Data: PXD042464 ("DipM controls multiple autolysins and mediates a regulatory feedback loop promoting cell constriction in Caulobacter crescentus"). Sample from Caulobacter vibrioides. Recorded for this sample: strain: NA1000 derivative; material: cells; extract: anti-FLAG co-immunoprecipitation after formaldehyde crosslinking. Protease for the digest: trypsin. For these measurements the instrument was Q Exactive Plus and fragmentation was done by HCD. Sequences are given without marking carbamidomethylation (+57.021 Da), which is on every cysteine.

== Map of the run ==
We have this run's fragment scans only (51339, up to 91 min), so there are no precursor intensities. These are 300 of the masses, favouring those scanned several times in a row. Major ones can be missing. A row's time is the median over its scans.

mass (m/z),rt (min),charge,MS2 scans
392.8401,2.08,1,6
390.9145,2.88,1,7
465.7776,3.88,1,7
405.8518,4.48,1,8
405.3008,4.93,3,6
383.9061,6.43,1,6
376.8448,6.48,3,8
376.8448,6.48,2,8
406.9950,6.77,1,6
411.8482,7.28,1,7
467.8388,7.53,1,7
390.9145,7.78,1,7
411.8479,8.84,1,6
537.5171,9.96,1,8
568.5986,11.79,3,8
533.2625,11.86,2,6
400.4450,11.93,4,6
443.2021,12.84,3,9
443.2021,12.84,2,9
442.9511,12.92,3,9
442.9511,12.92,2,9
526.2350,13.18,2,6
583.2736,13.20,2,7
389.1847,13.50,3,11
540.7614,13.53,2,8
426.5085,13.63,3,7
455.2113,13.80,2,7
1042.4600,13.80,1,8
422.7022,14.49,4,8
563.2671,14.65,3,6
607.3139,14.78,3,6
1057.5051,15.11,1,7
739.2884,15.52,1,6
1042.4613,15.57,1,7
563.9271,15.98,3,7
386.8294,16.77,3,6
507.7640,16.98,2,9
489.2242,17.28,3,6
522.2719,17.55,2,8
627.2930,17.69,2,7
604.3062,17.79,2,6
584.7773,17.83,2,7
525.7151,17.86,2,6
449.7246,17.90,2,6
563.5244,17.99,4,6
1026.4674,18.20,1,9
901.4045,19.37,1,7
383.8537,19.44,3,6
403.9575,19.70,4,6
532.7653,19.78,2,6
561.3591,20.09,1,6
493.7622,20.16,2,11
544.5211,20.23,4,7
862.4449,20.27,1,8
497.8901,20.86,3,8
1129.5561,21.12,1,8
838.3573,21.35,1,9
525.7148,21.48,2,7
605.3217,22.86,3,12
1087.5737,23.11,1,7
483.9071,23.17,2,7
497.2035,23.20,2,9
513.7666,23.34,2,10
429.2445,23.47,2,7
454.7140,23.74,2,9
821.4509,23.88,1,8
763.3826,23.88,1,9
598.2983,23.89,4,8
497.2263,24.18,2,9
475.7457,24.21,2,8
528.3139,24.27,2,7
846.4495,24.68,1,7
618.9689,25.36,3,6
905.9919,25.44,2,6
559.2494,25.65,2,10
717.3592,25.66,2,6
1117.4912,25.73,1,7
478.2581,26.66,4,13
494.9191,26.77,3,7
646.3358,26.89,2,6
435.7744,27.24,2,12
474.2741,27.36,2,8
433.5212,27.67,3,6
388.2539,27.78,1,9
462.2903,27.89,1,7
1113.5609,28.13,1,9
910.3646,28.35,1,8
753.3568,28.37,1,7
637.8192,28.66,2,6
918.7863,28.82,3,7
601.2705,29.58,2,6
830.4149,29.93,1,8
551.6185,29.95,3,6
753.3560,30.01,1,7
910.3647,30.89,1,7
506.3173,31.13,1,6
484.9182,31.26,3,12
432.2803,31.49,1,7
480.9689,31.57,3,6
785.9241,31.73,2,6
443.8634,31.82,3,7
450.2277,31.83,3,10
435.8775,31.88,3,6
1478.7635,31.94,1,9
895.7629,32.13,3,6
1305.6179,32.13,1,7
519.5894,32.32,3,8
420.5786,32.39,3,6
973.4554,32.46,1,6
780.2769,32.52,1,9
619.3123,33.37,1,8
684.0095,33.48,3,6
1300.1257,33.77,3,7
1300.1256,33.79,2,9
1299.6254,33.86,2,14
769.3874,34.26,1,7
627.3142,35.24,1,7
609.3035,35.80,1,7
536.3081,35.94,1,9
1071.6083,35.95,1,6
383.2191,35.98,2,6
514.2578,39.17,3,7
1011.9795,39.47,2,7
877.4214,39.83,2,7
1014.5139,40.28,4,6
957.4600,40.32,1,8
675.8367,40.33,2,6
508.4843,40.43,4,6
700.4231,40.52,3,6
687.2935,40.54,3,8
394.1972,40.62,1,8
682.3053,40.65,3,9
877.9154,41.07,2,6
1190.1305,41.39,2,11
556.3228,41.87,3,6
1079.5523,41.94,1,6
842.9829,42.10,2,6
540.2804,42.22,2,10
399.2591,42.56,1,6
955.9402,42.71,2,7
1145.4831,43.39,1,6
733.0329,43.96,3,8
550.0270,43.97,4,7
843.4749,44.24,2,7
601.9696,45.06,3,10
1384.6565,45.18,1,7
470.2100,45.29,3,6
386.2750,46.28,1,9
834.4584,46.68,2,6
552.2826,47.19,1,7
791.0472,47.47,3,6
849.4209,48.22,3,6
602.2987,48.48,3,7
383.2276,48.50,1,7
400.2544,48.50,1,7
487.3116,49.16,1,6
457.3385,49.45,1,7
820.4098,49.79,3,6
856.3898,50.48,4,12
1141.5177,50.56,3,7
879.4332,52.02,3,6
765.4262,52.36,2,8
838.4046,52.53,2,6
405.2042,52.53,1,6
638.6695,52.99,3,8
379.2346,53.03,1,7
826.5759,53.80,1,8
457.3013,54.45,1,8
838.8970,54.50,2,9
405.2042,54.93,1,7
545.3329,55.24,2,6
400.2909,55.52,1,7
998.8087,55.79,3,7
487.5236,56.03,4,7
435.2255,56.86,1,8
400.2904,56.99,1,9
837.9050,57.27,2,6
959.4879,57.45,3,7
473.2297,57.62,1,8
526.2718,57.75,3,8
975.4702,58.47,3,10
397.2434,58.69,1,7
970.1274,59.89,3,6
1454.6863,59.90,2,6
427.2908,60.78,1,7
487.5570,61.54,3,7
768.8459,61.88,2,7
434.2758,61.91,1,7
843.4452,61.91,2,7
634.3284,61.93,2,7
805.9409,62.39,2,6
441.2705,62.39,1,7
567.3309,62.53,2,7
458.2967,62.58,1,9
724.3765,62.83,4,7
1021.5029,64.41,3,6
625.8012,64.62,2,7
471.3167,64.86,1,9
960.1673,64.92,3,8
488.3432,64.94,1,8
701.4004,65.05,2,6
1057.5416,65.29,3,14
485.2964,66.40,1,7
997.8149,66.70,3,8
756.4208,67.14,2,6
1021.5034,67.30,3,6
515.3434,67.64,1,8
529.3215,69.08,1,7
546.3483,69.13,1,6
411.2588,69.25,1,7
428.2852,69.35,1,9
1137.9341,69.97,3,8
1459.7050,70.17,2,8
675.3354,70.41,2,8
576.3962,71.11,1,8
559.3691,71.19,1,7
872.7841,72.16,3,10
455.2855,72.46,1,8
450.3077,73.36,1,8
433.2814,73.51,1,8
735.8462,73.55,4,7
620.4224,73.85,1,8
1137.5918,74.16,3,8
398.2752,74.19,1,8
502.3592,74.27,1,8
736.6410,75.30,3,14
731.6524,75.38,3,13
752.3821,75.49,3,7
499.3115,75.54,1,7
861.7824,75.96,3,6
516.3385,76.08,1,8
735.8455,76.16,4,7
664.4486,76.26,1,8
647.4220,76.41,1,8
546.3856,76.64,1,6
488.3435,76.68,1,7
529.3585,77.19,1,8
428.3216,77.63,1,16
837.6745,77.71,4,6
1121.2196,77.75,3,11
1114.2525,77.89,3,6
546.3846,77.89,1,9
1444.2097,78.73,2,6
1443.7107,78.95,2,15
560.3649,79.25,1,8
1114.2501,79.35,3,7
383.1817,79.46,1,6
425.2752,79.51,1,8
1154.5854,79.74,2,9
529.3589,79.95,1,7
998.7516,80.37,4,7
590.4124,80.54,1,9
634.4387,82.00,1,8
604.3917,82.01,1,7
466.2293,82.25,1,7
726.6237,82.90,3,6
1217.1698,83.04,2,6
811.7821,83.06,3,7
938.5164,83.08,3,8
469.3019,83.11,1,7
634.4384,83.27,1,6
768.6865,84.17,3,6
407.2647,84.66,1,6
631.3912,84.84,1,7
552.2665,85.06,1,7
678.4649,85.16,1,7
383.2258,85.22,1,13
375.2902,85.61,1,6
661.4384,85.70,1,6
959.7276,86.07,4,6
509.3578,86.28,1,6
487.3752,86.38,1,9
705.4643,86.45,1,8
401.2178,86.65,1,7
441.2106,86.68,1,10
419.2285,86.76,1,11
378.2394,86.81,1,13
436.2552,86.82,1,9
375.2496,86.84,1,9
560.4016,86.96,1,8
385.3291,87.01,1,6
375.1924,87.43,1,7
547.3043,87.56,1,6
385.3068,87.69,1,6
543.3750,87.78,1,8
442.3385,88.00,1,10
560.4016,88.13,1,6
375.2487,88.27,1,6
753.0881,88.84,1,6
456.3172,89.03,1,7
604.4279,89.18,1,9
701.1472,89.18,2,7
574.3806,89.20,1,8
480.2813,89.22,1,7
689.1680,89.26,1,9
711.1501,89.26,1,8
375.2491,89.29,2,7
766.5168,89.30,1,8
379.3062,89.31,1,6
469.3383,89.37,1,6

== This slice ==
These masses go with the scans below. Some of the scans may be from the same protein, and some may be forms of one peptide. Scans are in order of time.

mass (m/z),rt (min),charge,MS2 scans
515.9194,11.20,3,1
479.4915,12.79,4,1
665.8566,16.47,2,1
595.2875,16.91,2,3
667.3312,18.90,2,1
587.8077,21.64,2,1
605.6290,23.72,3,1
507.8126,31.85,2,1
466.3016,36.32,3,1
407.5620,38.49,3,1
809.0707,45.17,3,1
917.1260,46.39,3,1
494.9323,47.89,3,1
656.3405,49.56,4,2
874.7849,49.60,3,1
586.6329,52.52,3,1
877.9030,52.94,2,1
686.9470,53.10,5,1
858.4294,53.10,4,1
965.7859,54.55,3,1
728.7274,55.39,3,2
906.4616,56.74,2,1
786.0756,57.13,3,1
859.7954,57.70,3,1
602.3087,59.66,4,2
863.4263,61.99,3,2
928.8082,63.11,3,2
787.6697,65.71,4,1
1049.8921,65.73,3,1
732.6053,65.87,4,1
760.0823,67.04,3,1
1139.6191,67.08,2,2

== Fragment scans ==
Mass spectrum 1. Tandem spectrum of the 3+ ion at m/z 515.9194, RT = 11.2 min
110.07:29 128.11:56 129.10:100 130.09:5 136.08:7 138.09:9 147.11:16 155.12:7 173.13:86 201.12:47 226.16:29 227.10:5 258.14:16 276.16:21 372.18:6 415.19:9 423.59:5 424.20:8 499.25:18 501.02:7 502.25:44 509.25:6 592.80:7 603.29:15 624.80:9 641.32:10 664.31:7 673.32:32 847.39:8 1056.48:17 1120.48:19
Proposed peptide: VTPKGESPM[Oxidation]TPEEK (prob. 99%)
Source protein: DNA-directed RNA polymerase subunit beta (rpoB, B8GZW7)
Ion assignments: y1-H2O 129.10, y1-NH3 130.09, y1 147.11, a2 173.13, b2 201.12, PK internal 226.16, PE internal 227.10, y2-H2O 258.14, y2 276.16, y7-H2O^2 415.19, y7^2 424.20, PKGES internal 499.25, y4 502.25, y11-CH4SO^2 592.80, y5 603.29, y11^2 624.80, y12-CH4SO^2 641.32, y12-H2O^2 664.31, y12^2 673.32, y7 847.39, y10-CH4SO 1056.48, y10 1120.48

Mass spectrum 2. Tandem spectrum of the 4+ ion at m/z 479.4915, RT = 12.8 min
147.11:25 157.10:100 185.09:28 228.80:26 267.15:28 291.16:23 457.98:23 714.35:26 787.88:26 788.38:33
Proposed peptide: SPGVFFDHDKGKTHASGK (prob. 90%)
Source protein: DNA-directed RNA polymerase subunit beta (rpoB, B8GZW7)
Ion assignments: y1 147.11, a2 157.10, b2 185.09, y3 291.16, y13^2 714.35, y14^2 787.88, y14^2 iso1 788.38

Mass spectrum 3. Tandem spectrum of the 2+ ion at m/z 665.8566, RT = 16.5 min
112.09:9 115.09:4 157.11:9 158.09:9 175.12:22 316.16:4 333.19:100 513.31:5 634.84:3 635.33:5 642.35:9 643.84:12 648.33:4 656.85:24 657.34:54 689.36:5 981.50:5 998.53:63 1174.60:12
Proposed peptide: RTGVVEQIDGTR (prob. 90%)
Source protein: DNA-directed RNA polymerase subunit beta (rpoB, B8GZW7)
Ion assignments: immonium R-NH3 112.09, y1-H2O 157.11, y1-NH3 158.09, y1 175.12, y3-NH3 316.16, y3 333.19, b5 513.31, b6 642.35, prec-H2O^2 656.85, prec-NH3^2 657.34, y6 689.36, b9-NH3 981.50, b9 998.53, y11 1174.60

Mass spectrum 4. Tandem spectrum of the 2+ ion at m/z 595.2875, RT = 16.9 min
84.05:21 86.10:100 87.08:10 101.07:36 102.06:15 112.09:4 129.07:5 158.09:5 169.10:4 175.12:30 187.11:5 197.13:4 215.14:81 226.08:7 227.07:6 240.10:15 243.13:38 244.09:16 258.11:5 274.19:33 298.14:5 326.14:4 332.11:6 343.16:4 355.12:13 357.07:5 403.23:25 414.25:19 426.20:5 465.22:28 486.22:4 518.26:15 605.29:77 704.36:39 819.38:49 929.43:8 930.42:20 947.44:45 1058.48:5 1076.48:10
Proposed peptide: LEQDVSDEVR (prob. 99%)
Source protein: DNA-directed RNA polymerase subunit beta (rpoB, B8GZW7)
Ion assignments: immonium E-H2O 84.05, immonium L/I 86.10, immonium Q 101.07, immonium E 102.06, immonium R-NH3 112.09, y1-NH3 158.09, VS-H2O internal 169.10, y1 175.12, VS internal 187.11, a2 215.14, EQ-H2O internal 240.10, b2 243.13, QD internal 244.09, EQ internal 258.11, y2 274.19, SDE internal 332.11, QDV internal 343.16, y3 403.23, y8-H2O^2 465.22, b4 486.22, y4 518.26, y5 605.29, y6 704.36, y7 819.38, y8-H2O 929.43, y8-NH3 930.42, y8 947.44, y9-H2O 1058.48, y9 1076.48

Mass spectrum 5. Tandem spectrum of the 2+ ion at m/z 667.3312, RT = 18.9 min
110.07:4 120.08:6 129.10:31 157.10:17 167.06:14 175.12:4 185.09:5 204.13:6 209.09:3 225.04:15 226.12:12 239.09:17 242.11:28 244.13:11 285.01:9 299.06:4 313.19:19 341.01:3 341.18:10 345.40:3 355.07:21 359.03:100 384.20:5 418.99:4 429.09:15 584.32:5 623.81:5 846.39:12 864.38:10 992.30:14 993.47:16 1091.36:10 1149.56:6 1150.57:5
Proposed peptide: SPGVFFDHDKGK (prob. 99%)
Source protein: DNA-directed RNA polymerase subunit beta (rpoB, B8GZW7)
Ion assignments: immonium H 110.07, immonium F 120.08, y1-H2O 129.10, a2 157.10, b2 185.09, y2 204.13, b3 242.11, a4 313.19, b4 341.18, y5 584.32, y11^2 623.81, y8 993.47, y10 1149.56

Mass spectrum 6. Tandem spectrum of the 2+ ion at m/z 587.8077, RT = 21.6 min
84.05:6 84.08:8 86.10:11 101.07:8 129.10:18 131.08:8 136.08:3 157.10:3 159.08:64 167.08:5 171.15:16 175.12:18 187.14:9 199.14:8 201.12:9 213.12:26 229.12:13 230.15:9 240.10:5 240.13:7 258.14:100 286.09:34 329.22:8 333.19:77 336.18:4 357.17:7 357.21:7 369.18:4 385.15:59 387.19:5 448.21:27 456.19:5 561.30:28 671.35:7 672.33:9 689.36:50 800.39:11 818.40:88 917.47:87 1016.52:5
Against scan 3, the neutral mass is about 156.10 Da lighter. The peaks in common include scan 3's y1, y3 and y6. Moved by the same mass: scan 3's b5 to 357.21 (b4 here).
Proposed peptide: TGVVEQIDGTR (prob. 99%)
Source protein: DNA-directed RNA polymerase subunit beta (rpoB, B8GZW7)
Ion assignments: immonium E-H2O 84.05, immonium L/I 86.10, immonium Q 101.07, GV-CO internal 129.10, a2 131.08, GV internal 157.10, b2 159.08, VV-CO internal 171.15, y1 175.12, VV internal 199.14, VE-CO internal 201.12, VE internal 229.12, a3 230.15, b3-H2O 240.13, b3 258.14, a4 329.22, y3 333.19, y6-H2O^2 336.18, b4 357.21, IDGT internal 387.19, y4 448.21, y5 561.30, y6-H2O 671.35, y6-NH3 672.33, y6 689.36, y7-H2O 800.39, y7 818.40, y8 917.47

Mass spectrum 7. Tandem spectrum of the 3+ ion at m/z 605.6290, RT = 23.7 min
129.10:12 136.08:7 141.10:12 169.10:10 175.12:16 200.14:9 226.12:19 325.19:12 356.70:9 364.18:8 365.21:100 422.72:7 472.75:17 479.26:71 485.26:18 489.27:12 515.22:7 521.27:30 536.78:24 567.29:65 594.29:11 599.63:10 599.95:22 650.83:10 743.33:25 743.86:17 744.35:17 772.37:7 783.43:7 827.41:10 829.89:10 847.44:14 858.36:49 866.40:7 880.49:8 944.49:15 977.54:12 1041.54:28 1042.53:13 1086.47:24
Proposed peptide: DGRGEIDDIDNLGNRR (prob. 99%)
Source protein: DNA-directed RNA polymerase subunit beta (rpoB, B8GZW7)
Ion assignments: y1 175.12, y6-NH3^2 356.70, y6^2 365.21, y7^2 422.72, y8^2 479.26, y4-NH3 485.26, b5 515.22, y9^2 536.78, y15^3 567.29, y10^2 594.29, prec-H2O^3 599.63, prec-NH3^3 599.95, y11^2 650.83, b7 743.33, y13^2 743.86, y7-NH3 827.41, b8 858.36, b10 1086.47

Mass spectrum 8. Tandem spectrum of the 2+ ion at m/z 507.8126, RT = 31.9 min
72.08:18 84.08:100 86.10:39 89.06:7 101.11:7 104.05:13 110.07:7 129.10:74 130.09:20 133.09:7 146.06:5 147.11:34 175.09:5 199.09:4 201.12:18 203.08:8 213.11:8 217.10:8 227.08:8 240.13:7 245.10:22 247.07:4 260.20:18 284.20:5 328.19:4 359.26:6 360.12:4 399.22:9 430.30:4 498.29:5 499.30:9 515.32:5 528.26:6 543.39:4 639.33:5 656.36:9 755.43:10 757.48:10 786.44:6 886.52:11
Proposed peptide: KEDVLAVLK (prob. 99%)
Source protein: DNA-directed RNA polymerase subunit beta (rpoB, B8GZW7)
Ion assignments: immonium V 72.08, immonium K-NH3 84.08, immonium L/I 86.10, a1 101.11, y1-H2O 129.10, y1-NH3 130.09, y1 147.11, b2-H2O 240.13, y2 260.20, VLA internal 284.20, DVL internal 328.19, y3 359.26, DVLA internal 399.22, y4 430.30, prec-NH3^2 499.30, y5 543.39, b6-NH3 639.33, b6 656.36, b7 755.43, y7 757.48, y8 886.52

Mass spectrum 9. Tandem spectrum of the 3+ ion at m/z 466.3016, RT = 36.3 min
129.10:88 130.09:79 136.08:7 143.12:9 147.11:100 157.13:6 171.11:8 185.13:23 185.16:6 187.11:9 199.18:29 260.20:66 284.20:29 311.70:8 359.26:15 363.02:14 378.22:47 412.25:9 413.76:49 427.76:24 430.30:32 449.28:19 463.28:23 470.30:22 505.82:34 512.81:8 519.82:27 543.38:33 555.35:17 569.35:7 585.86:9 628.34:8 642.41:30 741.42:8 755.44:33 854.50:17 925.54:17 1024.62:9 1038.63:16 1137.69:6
Compared with scan 8, this peptide measures about 382.27 Da heavier. Recurring here: scan 8's y1, y2, y3, y4 and y5. Moved by the same mass: that scan's b6 to 1038.63 (b9 here), b7 to 1137.69 (b10 here).
Proposed peptide: ILRKEDVLAVLK (prob. 99%)
Source protein: DNA-directed RNA polymerase subunit beta (rpoB, B8GZW7)
Ion assignments: y1-H2O 129.10, y1-NH3 130.09, AV-CO internal 143.12, y1 147.11, LA-CO internal 157.13, AV internal 171.11, LA internal 185.13, a2 199.18, y2 260.20, VLA internal 284.20, b5-H2O^2 311.70, y3 359.26, b6^2 378.22, b7^2 427.76, y4 430.30, b9^2 519.82, y5 543.38, b10^2 569.35, y10^2 585.86, y11^2 642.41, b6 755.44, b7 854.50, b9 1038.63, b10 1137.69

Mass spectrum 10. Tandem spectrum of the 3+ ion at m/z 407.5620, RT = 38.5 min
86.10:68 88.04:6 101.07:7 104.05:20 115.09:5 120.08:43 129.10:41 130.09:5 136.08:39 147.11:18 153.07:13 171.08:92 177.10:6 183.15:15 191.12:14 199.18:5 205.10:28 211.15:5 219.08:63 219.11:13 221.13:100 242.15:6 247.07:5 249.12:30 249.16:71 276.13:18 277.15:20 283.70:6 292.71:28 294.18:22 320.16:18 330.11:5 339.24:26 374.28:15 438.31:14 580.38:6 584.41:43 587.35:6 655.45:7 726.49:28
Proposed peptide: DMTFAAPLKVK (prob. 99%)
Source protein: DNA-directed RNA polymerase subunit beta (rpoB, B8GZW7)
Ion assignments: immonium L/I 86.10, a1 88.04, immonium M 104.05, immonium F 120.08, y1-H2O 129.10, y1-NH3 130.09, y1 147.11, a2 219.08, b2 247.07, y5^2 292.71, TFA internal 320.16, b3-H2O 330.11, PLK internal 339.24, y3 374.28, PLKV internal 438.31, y5 584.41, y6 655.45, y7 726.49

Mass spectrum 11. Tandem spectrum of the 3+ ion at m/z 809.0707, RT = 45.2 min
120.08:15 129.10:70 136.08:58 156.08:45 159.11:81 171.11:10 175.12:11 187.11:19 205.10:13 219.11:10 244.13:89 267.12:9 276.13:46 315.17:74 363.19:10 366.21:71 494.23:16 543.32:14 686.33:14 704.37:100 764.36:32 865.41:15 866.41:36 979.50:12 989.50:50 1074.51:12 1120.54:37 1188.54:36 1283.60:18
Proposed peptide: SVKDIKEQDVYMGDIPLMTDK (prob. 90%)
Source protein: DNA-directed RNA polymerase subunit beta (rpoB, B8GZW7)
Ion assignments: y1-H2O 129.10, immonium Y 136.08, a2 159.11, b2 187.11, y2-H2O 244.13, y3 363.19, y4 494.23, b5 543.32, y6 704.37, y9 989.50, y10 1120.54, y11 1283.60

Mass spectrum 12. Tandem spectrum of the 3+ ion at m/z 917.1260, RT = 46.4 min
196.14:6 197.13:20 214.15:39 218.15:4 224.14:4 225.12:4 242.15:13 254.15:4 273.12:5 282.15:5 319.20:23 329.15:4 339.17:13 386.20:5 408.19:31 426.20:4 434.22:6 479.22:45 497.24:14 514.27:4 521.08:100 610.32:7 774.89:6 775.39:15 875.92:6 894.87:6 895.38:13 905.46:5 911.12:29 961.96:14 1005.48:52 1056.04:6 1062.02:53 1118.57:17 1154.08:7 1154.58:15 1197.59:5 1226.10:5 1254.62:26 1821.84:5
Proposed peptide: QLGGSAIISTASDMQLGRGETIEDTAK (prob. 99%)
Source protein: Ornithine carbamoyltransferase (argF, Q9A653)
Ion assignments: a2 214.15, y2 218.15, b2-H2O 224.14, b2-NH3 225.12, b2 242.15, GGSA internal 273.12, b3-NH3 282.15, y3 319.20, b4-NH3 339.17, b5-NH3 426.20, y4 434.22, b6-NH3 497.24, b6 514.27, b7-NH3 610.32, y14^2 774.89, y16^2 875.92, prec-H2O^3 911.12, y18^2 961.96, y19^2 1005.48, y20^2 1062.02, y21^2 1118.57, y22^2 1154.08, y22^2 iso1 1154.58, y23^2 1197.59, y24^2 1226.10, y25^2 1254.62

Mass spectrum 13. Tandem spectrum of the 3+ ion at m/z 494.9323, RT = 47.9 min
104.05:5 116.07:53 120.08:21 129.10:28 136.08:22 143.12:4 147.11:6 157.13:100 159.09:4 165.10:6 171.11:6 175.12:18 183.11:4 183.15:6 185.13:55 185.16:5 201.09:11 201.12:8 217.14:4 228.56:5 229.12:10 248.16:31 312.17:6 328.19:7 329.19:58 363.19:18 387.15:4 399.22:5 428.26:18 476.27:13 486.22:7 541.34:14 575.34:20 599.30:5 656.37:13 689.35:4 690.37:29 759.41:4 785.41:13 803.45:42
Proposed peptide: VAEGEIVEDLVPGR (prob. 99%)
Source protein: DNA-directed RNA polymerase subunit beta (rpoB, B8GZW7)
Ion assignments: a2 143.12, y3^2 165.10, b2 171.11, y1 175.12, y3-NH3 312.17, DLV internal 328.19, y3 329.19, AEGE internal 387.15, GEIV internal 399.22, y4 428.26, b5 486.22, y5 541.34, b6 599.30, y6 656.37, y7 785.41
Apparently also in the isolation window: ALLDVLDTK (2+, m/z 494.29): y1 147.11, b2 185.13, y2 248.16, y3 363.19, y4 476.27, y5 575.34, y6 690.37, y7 803.45

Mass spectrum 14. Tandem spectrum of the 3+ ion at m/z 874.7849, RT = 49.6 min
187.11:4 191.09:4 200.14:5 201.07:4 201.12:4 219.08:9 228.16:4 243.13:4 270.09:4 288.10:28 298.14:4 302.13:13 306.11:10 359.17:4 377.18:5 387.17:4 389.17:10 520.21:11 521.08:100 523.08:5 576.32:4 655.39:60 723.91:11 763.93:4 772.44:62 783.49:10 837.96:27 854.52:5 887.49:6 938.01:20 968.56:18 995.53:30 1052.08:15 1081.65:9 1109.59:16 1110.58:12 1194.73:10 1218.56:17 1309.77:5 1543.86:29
Proposed peptide: MSSVDIDTVMPHDLINAKPAAAAVR (prob. 99%)
Source protein: DNA-directed RNA polymerase subunit beta (rpoB, B8GZW7)
Ion assignments: SV internal 187.11, a2 191.09, AK internal 200.14, b2-H2O 201.07, TV internal 201.12, b2 219.08, b3-H2O 288.10, SVD internal 302.13, b3 306.11, b4-H2O 387.17, SSVD internal 389.17, b5 520.21, PHDLI internal 576.32, y7 655.39, y14^2 723.91, y15-NH3^2 763.93, y15^2 772.44, y8 783.49, y16^2 837.96, y9 854.52, y17^2 887.49, y18^2 938.01, y10 968.56, y19^2 995.53, y20^2 1052.08, y11 1081.65, y21^2 1109.59, y12 1194.73, y13 1309.77, y15 1543.86

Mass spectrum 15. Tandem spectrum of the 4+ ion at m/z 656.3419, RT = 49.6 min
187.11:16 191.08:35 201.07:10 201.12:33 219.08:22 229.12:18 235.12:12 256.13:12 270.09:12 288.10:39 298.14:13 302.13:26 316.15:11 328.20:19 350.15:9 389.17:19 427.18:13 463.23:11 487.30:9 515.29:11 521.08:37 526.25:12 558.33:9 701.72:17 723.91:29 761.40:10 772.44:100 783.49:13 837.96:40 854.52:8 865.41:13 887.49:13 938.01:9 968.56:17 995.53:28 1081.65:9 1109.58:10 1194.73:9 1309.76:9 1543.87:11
The same neutral mass as scan 14, at another charge and at about the same time. Shared peaks include that scan's y14^2, y15, y15^2, y16^2, y17^2, y18^2, y19^2 and y21^2.
Proposed peptide: MSSVDIDTVMPHDLINAKPAAAAVR (prob. 99%)
Source protein: DNA-directed RNA polymerase subunit beta (rpoB, B8GZW7)
Ion assignments: SV internal 187.11, a2 191.08, b2-H2O 201.07, TV internal 201.12, b2 219.08, DI internal 229.12, PH internal 235.12, b3-H2O 288.10, DTV-H2O internal 298.14, SVD internal 302.13, DTV internal 316.15, y7^2 328.20, PHD internal 350.15, SSVD internal 389.17, PHDL internal 463.23, y5 487.30, y15^3 515.29, y6 558.33, y20^3 701.72, y14^2 723.91, y15^2 772.44, y8 783.49, y16^2 837.96, y9 854.52, y17^2 887.49, y18^2 938.01, y10 968.56, y19^2 995.53, y11 1081.65, y21^2 1109.58, y12 1194.73, y13 1309.76, y15 1543.87

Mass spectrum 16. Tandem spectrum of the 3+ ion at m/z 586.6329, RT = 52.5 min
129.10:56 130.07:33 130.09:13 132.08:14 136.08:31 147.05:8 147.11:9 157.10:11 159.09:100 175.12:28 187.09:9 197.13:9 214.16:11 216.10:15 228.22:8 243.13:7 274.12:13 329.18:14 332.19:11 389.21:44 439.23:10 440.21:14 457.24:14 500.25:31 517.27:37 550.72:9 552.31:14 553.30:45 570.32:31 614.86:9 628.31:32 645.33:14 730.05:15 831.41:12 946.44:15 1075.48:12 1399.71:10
Proposed peptide: QITNLLEDWQQGGQK (prob. 99%)
Source protein: DNA-directed RNA polymerase subunit beta (rpoB, B8GZW7)
Ion assignments: y1-H2O 129.10, y1-NH3 130.09, y1 147.11, immonium W 159.09, a2 214.16, TN internal 216.10, LE internal 243.13, ITN internal 329.18, y3 332.19, y4 389.21, b4-H2O 439.23, b4-NH3 440.21, b4 457.24, y5-NH3 500.25, y5 517.27, b5-H2O 552.31, b5-NH3 553.30, b5 570.32, y6-NH3 628.31, y6 645.33, y7 831.41, y8 946.44, y9 1075.48

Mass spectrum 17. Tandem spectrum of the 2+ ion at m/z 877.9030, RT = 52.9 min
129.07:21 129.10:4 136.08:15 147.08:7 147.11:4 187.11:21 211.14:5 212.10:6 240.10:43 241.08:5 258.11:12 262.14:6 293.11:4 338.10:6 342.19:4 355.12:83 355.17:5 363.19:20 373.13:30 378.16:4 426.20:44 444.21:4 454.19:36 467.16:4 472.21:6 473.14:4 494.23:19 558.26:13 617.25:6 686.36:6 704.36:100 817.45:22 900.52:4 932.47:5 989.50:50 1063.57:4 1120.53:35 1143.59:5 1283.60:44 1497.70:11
Relative to scan 11, the neutral mass is about 670.40 Da lighter. Recurring here: that scan's y3, y4, y6, y9, y10 and y11.
Proposed peptide: EQDVYMGDIPLMTDK (prob. 99%)
Source protein: DNA-directed RNA polymerase subunit beta (rpoB, B8GZW7)
Ion assignments: y1-H2O 129.10, immonium Y 136.08, y1 147.11, IP internal 211.14, b2-H2O 240.10, b2-NH3 241.08, b2 258.11, y2 262.14, PLM internal 342.19, b3-H2O 355.12, y3 363.19, b3 373.13, DVY internal 378.16, a4 444.21, b4-H2O 454.19, YMGD internal 467.16, b4 472.21, y4 494.23, PLMTD internal 558.26, b5-H2O 617.25, y6-H2O 686.36, y6 704.36, y7 817.45, y8 932.47, y9 989.50, y10 1120.53, y11 1283.60, y13 1497.70

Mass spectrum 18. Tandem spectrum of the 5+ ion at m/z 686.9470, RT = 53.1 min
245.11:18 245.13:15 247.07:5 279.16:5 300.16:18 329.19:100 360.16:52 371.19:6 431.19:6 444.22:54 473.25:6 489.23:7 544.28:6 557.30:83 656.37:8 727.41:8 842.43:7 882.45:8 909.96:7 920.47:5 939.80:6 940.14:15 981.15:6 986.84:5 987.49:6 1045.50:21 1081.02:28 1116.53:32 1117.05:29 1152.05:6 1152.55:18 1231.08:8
Proposed peptide: LMDLAAGNGVFLHCLPAHRGEEVTDAVLDGPR (prob. 90%)
Source protein: Ornithine carbamoyltransferase (argF, Q9A653)
Ion assignments: b2 245.13, MD internal 247.07, y5^2 279.16, DLA internal 300.16, y3 329.19, b3 360.16, DLAA internal 371.19, MDLA internal 431.19, y4 444.22, b4 473.25, b5 544.28, y5 557.30, y6 656.37, y7 727.41, y8 842.43, y24^3 882.45, y17^2 909.96, y25^3 920.47, y28^3 986.84

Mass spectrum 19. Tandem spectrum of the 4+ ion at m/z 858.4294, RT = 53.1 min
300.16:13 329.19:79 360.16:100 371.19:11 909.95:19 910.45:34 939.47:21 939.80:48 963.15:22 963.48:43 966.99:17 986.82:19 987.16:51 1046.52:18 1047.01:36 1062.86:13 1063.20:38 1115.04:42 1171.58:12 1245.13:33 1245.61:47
Same neutral mass as scan 18, in a different charge state and at about the same time. The peaks in common include scan 18's b3, y3, y17^2 and y28^3.
Proposed peptide: LMDLAAGNGVFLHCLPAHRGEEVTDAVLDGPR (prob. 90%)
Source protein: Ornithine carbamoyltransferase (argF, Q9A653)
Ion assignments: y3 329.19, b3 360.16, DLAA internal 371.19, y17^2 909.95, y17^2 iso1 910.45, y26^3 939.47, y26^3 iso1 939.80, y27^3 963.15, y27^3 iso1 963.48, y28^3 986.82, y28^3 iso1 987.16, y19^2 1046.52, y19^2 iso1 1047.01, y30^3 1062.86, y30^3 iso1 1063.20, y20^2 1115.04, y11 1171.58, y22^2 1245.13

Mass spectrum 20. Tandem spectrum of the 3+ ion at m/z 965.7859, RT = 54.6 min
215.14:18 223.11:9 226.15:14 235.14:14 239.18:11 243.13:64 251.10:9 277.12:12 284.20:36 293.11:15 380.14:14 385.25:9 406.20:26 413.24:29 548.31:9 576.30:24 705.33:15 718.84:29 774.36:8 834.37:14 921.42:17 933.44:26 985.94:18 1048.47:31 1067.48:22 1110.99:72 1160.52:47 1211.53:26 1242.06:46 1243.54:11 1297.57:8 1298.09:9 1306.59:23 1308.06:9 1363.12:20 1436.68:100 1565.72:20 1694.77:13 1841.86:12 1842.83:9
Proposed peptide: AVLEYVSYEFEEPKYDVEECIQR (prob. 99%)
Source protein: DNA-directed RNA polymerase subunit beta (rpoB, B8GZW7)
Ion assignments: LE-CO internal 215.14, SY-CO internal 223.11, PK internal 226.15, LE internal 243.13, SY internal 251.10, EF internal 277.12, b3 284.20, EY internal 293.11, SYE internal 380.14, a4 385.25, b4 413.24, a5 548.31, b5 576.30, y5 705.33, y11^2 718.84, y12-H2O^2 774.36, y6 834.37, y14^2 921.42, y7 933.44, y15^2 985.94, y8 1048.47, y16^2 1067.48, y17^2 1110.99, b19^2 1160.52, y9 1211.53, y19^2 1242.06, y20-H2O^2 1297.57, y20^2 1306.59, y21^2 1363.12, y11 1436.68, y12 1565.72, y13 1694.77, y14 1841.86

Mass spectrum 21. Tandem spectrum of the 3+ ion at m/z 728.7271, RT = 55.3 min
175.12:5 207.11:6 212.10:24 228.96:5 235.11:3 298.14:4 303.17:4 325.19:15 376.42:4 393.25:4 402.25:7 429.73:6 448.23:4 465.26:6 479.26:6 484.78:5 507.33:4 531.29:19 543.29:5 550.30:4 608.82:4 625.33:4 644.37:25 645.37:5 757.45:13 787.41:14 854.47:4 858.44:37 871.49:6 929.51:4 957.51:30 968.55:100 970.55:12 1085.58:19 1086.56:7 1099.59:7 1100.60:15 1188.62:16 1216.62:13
Proposed peptide: SFGRIPEAVQMPNLIEVQR (prob. 99%)
Source protein: DNA-directed RNA polymerase subunit beta (rpoB, B8GZW7)
Ion assignments: y1 175.12, a2 207.11, PN internal 212.10, b2 235.11, PEA internal 298.14, y2 303.17, PNL internal 325.19, y3 402.25, b8^2 429.73, b4 448.23, b9^2 479.26, y8^2 484.78, y4 531.29, b10^2 543.29, y9^2 550.30, b11^2 608.82, y5 644.37, y6 757.45, b7 787.41, y7-NH3 854.47, b8 858.44, y7 871.49, a9 929.51, b9 957.51, y8 968.55, b10 1085.58, y9 1099.59, a11 1188.62, b11 1216.62

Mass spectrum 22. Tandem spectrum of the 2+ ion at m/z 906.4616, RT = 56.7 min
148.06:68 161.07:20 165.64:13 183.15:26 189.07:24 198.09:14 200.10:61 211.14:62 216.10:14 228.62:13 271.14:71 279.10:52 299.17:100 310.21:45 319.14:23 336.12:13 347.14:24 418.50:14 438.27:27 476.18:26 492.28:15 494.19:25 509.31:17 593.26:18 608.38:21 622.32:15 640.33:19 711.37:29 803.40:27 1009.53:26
Proposed peptide: QAVPLVQSDAPLVGTGME (prob. 99%)
Source protein: DNA-directed RNA polymerase subunit beta (rpoB, B8GZW7)
Ion assignments: y1 148.06, GM-CO internal 161.07, PL-CO internal 183.15, GM internal 189.07, QS-H2O internal 198.09, b2 200.10, PL internal 211.14, QS internal 216.10, y2 279.10, b3 299.17, VPL internal 310.21, y3 336.12, GTGM internal 347.14, PLVQ internal 438.27, y5-H2O 476.18, b5-NH3 492.28, y5 494.19, b5 509.31, y6 593.26, b6 608.38, PLVQSD internal 640.33, y8 803.40, b10 1009.53

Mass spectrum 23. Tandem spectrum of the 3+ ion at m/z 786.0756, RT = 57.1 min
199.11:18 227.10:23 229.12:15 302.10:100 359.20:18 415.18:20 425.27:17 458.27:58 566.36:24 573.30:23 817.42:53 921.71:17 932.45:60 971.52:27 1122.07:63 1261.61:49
Proposed peptide: IN[Deamidated]GEPTLLQKETVDLMDVSPR (prob. 90%)
Source protein: DNA-directed RNA polymerase subunit beta (rpoB, B8GZW7)
Ion assignments: PT internal 199.11, EP internal 227.10, b2 229.12, N[Deamidated]GE internal 302.10, b4 415.18, PTLL internal 425.27, y4 458.27, y5 573.30, y7 817.42, y8 932.45, y17^2 971.52, y20^2 1122.07, y11 1261.61

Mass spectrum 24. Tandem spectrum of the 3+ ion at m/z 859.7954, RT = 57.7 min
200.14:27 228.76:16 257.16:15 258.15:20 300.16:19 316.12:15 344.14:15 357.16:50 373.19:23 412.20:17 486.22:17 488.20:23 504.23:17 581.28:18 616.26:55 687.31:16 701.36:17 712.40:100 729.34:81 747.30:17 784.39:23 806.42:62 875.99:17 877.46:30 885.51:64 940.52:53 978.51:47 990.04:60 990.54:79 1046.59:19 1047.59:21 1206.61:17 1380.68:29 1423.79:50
Relative to scan 13, the neutral mass is about 1094.59 Da heavier. The peaks in common include scan 13's b5. Shifted by that mass, divided by the ion's charge: that scan's y3 to 1423.79 (y13 here), y3^2 to 712.40 (y13^2 here).
Proposed peptide: VAEGEIVEDLVPGRIN[Deamidated]GEPTLLQK (prob. 85%)
Source protein: DNA-directed RNA polymerase subunit beta (rpoB, B8GZW7)
Ion assignments: y2-H2O 257.16, y2-NH3 258.15, b3 300.16, EGE internal 316.12, b5 486.22, y13^2 712.40, y16^2 875.99, y8 885.51, y17^2 940.52, y18^2 990.04, y18^2 iso1 990.54, y19^2 1046.59, y13 1423.79

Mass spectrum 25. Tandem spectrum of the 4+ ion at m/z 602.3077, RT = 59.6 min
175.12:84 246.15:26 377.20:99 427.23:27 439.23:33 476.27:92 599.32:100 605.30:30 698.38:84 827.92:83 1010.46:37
Proposed peptide: IVRDDVFTSIHIEEFEVMAR (prob. 90%)
Source protein: DNA-directed RNA polymerase subunit beta (rpoB, B8GZW7)
Ion assignments: y1 175.12, y2 246.15, y3 377.20, TSIH internal 439.23, y4 476.27, b5 599.32, y5 605.30, b6 698.38, b14^2 827.92, y8 1010.46

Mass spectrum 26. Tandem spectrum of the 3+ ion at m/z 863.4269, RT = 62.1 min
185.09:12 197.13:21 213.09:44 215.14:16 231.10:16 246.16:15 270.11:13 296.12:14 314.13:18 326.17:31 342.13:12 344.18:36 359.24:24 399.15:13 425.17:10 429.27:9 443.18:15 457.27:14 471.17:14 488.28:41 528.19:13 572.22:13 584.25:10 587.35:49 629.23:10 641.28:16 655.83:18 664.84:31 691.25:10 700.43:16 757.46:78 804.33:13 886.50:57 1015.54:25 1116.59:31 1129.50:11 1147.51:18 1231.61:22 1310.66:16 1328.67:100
Proposed peptide: LTEIYGPDEELPDTEEGLVELAR (prob. 99%)
Source protein: DNA-directed RNA polymerase subunit beta (rpoB, B8GZW7)
Ion assignments: PD-CO internal 185.09, b2-H2O 197.13, PD internal 213.09, b2 215.14, TE internal 231.10, y2 246.16, GPD internal 270.11, PDT-H2O internal 296.12, PDT internal 314.13, b3-H2O 326.17, PDE internal 342.13, b3 344.18, y3 359.24, GPDE internal 399.15, a4 429.27, PDTE internal 443.18, b4 457.27, PDEE internal 471.17, y4 488.28, PDTEE internal 572.22, PDEEL internal 584.25, y5 587.35, y12-H2O^2 655.83, y12^2 664.84, y6 700.43, y7 757.46, y8 886.50, y9 1015.54, y10 1116.59, b10-H2O 1129.50, b10 1147.51, y11 1231.61, y12-H2O 1310.66, y12 1328.67

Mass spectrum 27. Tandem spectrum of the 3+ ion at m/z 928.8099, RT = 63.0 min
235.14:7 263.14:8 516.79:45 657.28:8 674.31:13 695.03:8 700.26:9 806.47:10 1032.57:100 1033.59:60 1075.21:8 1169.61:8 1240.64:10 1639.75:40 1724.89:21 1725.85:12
Proposed peptide: VYESIVRGDDTFEAGIPESFNVLVK (prob. 60%)
Source protein: DNA-directed RNA polymerase subunit beta (rpoB, B8GZW7), if the peptide is right
Ion assignments: a2 235.14, b2 263.14, y9^2 516.79, PESFNV internal 674.31, y7 806.47, y9 1032.57, b15 1639.75

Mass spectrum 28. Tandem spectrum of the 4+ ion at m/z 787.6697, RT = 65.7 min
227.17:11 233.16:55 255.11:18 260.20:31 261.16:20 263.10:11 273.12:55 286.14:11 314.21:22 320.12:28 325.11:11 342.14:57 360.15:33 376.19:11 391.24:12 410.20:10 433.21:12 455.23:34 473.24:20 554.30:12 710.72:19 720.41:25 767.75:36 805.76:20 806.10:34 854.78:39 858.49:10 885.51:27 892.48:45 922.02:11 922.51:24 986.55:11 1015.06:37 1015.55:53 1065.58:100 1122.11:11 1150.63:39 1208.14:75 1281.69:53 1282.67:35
Proposed peptide: SGQSILFDGLTGEQFKRPVTVGYIYMLK (prob. 99%)
Source protein: DNA-directed RNA polymerase subunit beta (rpoB, B8GZW7)
Ion assignments: IL internal 227.17, LF-CO internal 233.16, b3-H2O 255.11, y2 260.20, LF internal 261.16, FD internal 263.10, b3 273.12, DGL internal 286.14, SIL internal 314.21, FDG internal 320.12, b4-H2O 342.14, b4 360.15, LFD internal 376.19, y3 391.24, LFDG internal 433.21, b5-H2O 455.23, b5 473.24, y4 554.30, y18^3 710.72, y12^2 720.41, y21^3 805.76, y22^3 854.78, y23^3 892.48, y15^2 922.02, y8 986.55, y17^2 1015.06, y17^2 iso1 1015.55, y18^2 1065.58, y19^2 1122.11, y20^2 1150.63, y21^2 1208.14, y22^2 1281.69

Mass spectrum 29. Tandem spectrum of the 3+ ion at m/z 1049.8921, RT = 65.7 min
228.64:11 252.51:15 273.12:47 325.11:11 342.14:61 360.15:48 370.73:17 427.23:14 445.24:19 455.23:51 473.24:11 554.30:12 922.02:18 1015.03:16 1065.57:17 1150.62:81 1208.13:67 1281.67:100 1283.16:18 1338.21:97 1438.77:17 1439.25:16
Same neutral mass as scan 28, at another charge and at about the same time. Shared peaks include scan 28's b5, y4, y15^2, y17^2, y18^2, y20^2, y21^2 and y22^2.
Proposed peptide: SGQSILFDGLTGEQFKRPVTVGYIYMLK (prob. 90%)
Source protein: DNA-directed RNA polymerase subunit beta (rpoB, B8GZW7)
Ion assignments: b3 273.12, b4-H2O 342.14, b4 360.15, a5 445.24, b5-H2O 455.23, b5 473.24, y4 554.30, y15^2 922.02, y17^2 1015.03, y18^2 1065.57, y20^2 1150.62, y21^2 1208.13, y22^2 1281.67, y23^2 1338.21

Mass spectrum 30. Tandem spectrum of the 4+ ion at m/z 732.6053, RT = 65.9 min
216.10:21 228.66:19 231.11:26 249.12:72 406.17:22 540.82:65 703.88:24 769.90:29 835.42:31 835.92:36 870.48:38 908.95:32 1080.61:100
Proposed peptide: EFFGSSQLSQFMDQTNPLSEITHKR (prob. 60%)
Source protein: DNA-directed RNA polymerase subunit beta (rpoB, B8GZW7), if the peptide is right
Ion assignments: SQ internal 216.10, a2 249.12, b3-H2O 406.17, y9^2 540.82, y12-NH3^2 703.88, y13^2 769.90, y14^2 835.42, y14^2 iso1 835.92, y7 870.48, y15^2 908.95, y9 1080.61

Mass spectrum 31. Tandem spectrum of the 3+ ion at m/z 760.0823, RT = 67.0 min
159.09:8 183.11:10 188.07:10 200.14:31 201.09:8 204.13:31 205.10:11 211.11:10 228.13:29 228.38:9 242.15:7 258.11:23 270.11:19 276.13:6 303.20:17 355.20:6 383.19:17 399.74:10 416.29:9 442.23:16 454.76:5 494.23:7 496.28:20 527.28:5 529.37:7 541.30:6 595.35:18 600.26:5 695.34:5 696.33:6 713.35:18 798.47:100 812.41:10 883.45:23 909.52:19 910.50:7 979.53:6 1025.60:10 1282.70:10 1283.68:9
Proposed peptide: NLDEAGIVAIGAEVQPGDILVGK (prob. 99%)
Source protein: DNA-directed RNA polymerase subunit beta (rpoB, B8GZW7)
Ion assignments: a2 200.14, EA internal 201.09, y2 204.13, b2-NH3 211.11, b2 228.13, AGI internal 242.15, EAG internal 258.11, PGD internal 270.11, y3 303.20, PGDI internal 383.19, y8^2 399.74, y4 416.29, y9-H2O^2 454.76, PGDIL internal 496.28, y5 529.37, PGDILV internal 595.35, b6 600.26, b7-H2O 695.34, b7-NH3 696.33, b7 713.35, y8 798.47, b8 812.41, b9 883.45, y9-NH3 909.52, y10 1025.60, y13 1282.70

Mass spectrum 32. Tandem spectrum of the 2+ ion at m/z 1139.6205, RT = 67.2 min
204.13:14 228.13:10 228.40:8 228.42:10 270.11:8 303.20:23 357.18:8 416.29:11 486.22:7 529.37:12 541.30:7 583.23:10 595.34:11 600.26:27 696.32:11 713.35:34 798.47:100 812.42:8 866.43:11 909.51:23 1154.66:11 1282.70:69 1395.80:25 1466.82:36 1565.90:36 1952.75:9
The same neutral mass as scan 31, at another charge and at about the same time. Recurring here: scan 31's b7, b8, y2, y3, y4, y5, y8 and y13.
Proposed peptide: NLDEAGIVAIGAEVQPGDILVGK (prob. 99%)
Source protein: DNA-directed RNA polymerase subunit beta (rpoB, B8GZW7)
Ion assignments: y2 204.13, b2 228.13, PGD internal 270.11, y3 303.20, y4 416.29, y5 529.37, b6-NH3 583.23, PGDILV internal 595.34, b6 600.26, b7-NH3 696.32, b7 713.35, y8 798.47, b8 812.42, b9-NH3 866.43, y9-NH3 909.51, y11 1154.66, y13 1282.70, y14 1395.80, y15 1466.82, y16 1565.90

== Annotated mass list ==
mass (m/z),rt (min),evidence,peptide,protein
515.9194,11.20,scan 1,VTPKGESPM[Oxidation]TPEEK,rpoB
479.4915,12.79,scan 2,SPGVFFDHDKGKTHASGK,rpoB
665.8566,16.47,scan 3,RTGVVEQIDGTR,rpoB
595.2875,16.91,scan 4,LEQDVSDEVR,rpoB
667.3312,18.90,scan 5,SPGVFFDHDKGK,rpoB
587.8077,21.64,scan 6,TGVVEQIDGTR,rpoB
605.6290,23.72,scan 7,DGRGEIDDIDNLGNRR,rpoB
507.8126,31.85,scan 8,KEDVLAVLK,rpoB
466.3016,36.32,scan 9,ILRKEDVLAVLK,rpoB
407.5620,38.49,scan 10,DMTFAAPLKVK,rpoB
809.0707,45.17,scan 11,SVKDIKEQDVYMGDIPLMTDK,rpoB
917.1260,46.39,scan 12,QLGGSAIISTASDMQLGRGETIEDTAK,argF
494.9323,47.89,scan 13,VAEGEIVEDLVPGR,rpoB
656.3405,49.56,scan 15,MSSVDIDTVMPHDLINAKPAAAAVR,rpoB
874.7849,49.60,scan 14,MSSVDIDTVMPHDLINAKPAAAAVR,rpoB
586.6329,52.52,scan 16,QITNLLEDWQQGGQK,rpoB
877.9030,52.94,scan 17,EQDVYMGDIPLMTDK,rpoB
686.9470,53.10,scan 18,LMDLAAGNGVFLHCLPAHRGEEVTDAVLDGPR,argF
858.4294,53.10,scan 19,LMDLAAGNGVFLHCLPAHRGEEVTDAVLDGPR,argF
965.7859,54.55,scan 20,AVLEYVSYEFEEPKYDVEECIQR,rpoB
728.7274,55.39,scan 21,SFGRIPEAVQMPNLIEVQR,rpoB
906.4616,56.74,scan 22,QAVPLVQSDAPLVGTGME,rpoB
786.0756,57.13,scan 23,IN[Deamidated]GEPTLLQKETVDLMDVSPR,rpoB
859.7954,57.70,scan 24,VAEGEIVEDLVPGRIN[Deamidated]GEPTLLQK,rpoB
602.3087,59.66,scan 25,IVRDDVFTSIHIEEFEVMAR,rpoB
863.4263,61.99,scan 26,LTEIYGPDEELPDTEEGLVELAR,rpoB
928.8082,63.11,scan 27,VYESIVRGDDTFEAGIPESFNVLVK (uncertain),"rpoB, if the peptide is right"
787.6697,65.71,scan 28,SGQSILFDGLTGEQFKRPVTVGYIYMLK,rpoB
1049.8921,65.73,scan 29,SGQSILFDGLTGEQFKRPVTVGYIYMLK,rpoB
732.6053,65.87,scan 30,EFFGSSQLSQFMDQTNPLSEITHKR (uncertain),"rpoB, if the peptide is right"
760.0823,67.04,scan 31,NLDEAGIVAIGAEVQPGDILVGK,rpoB
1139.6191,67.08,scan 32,NLDEAGIVAIGAEVQPGDILVGK,rpoB

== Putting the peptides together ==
- Scans 1, 2, 3, 4, 5, 6, 7, 8, 9, 10, 11, 13, 14, 15, 16, 17, 20, 21, 22, 23, 24, 25, 26, 28, 29, 31 and 32: 24 peptides of DNA-directed RNA polymerase subunit beta (rpoB, B8GZW7). These scans cover residues 14-32, 70-103, 119-139, 158-175, 417-438, 445-460, 487-511, 631-665, 695-712, 727-738, 828-847, 870-906, 1145-1159, 1166-1188 and 1221-1248 of its 1356 residues. Scans 27 and 30 may belong here too.
- Scans 12, 18 and 19: 2 peptides of Ornithine carbamoyltransferase (argF, Q9A653). These scans cover residues 72-98 and 254-285 of its 311 residues.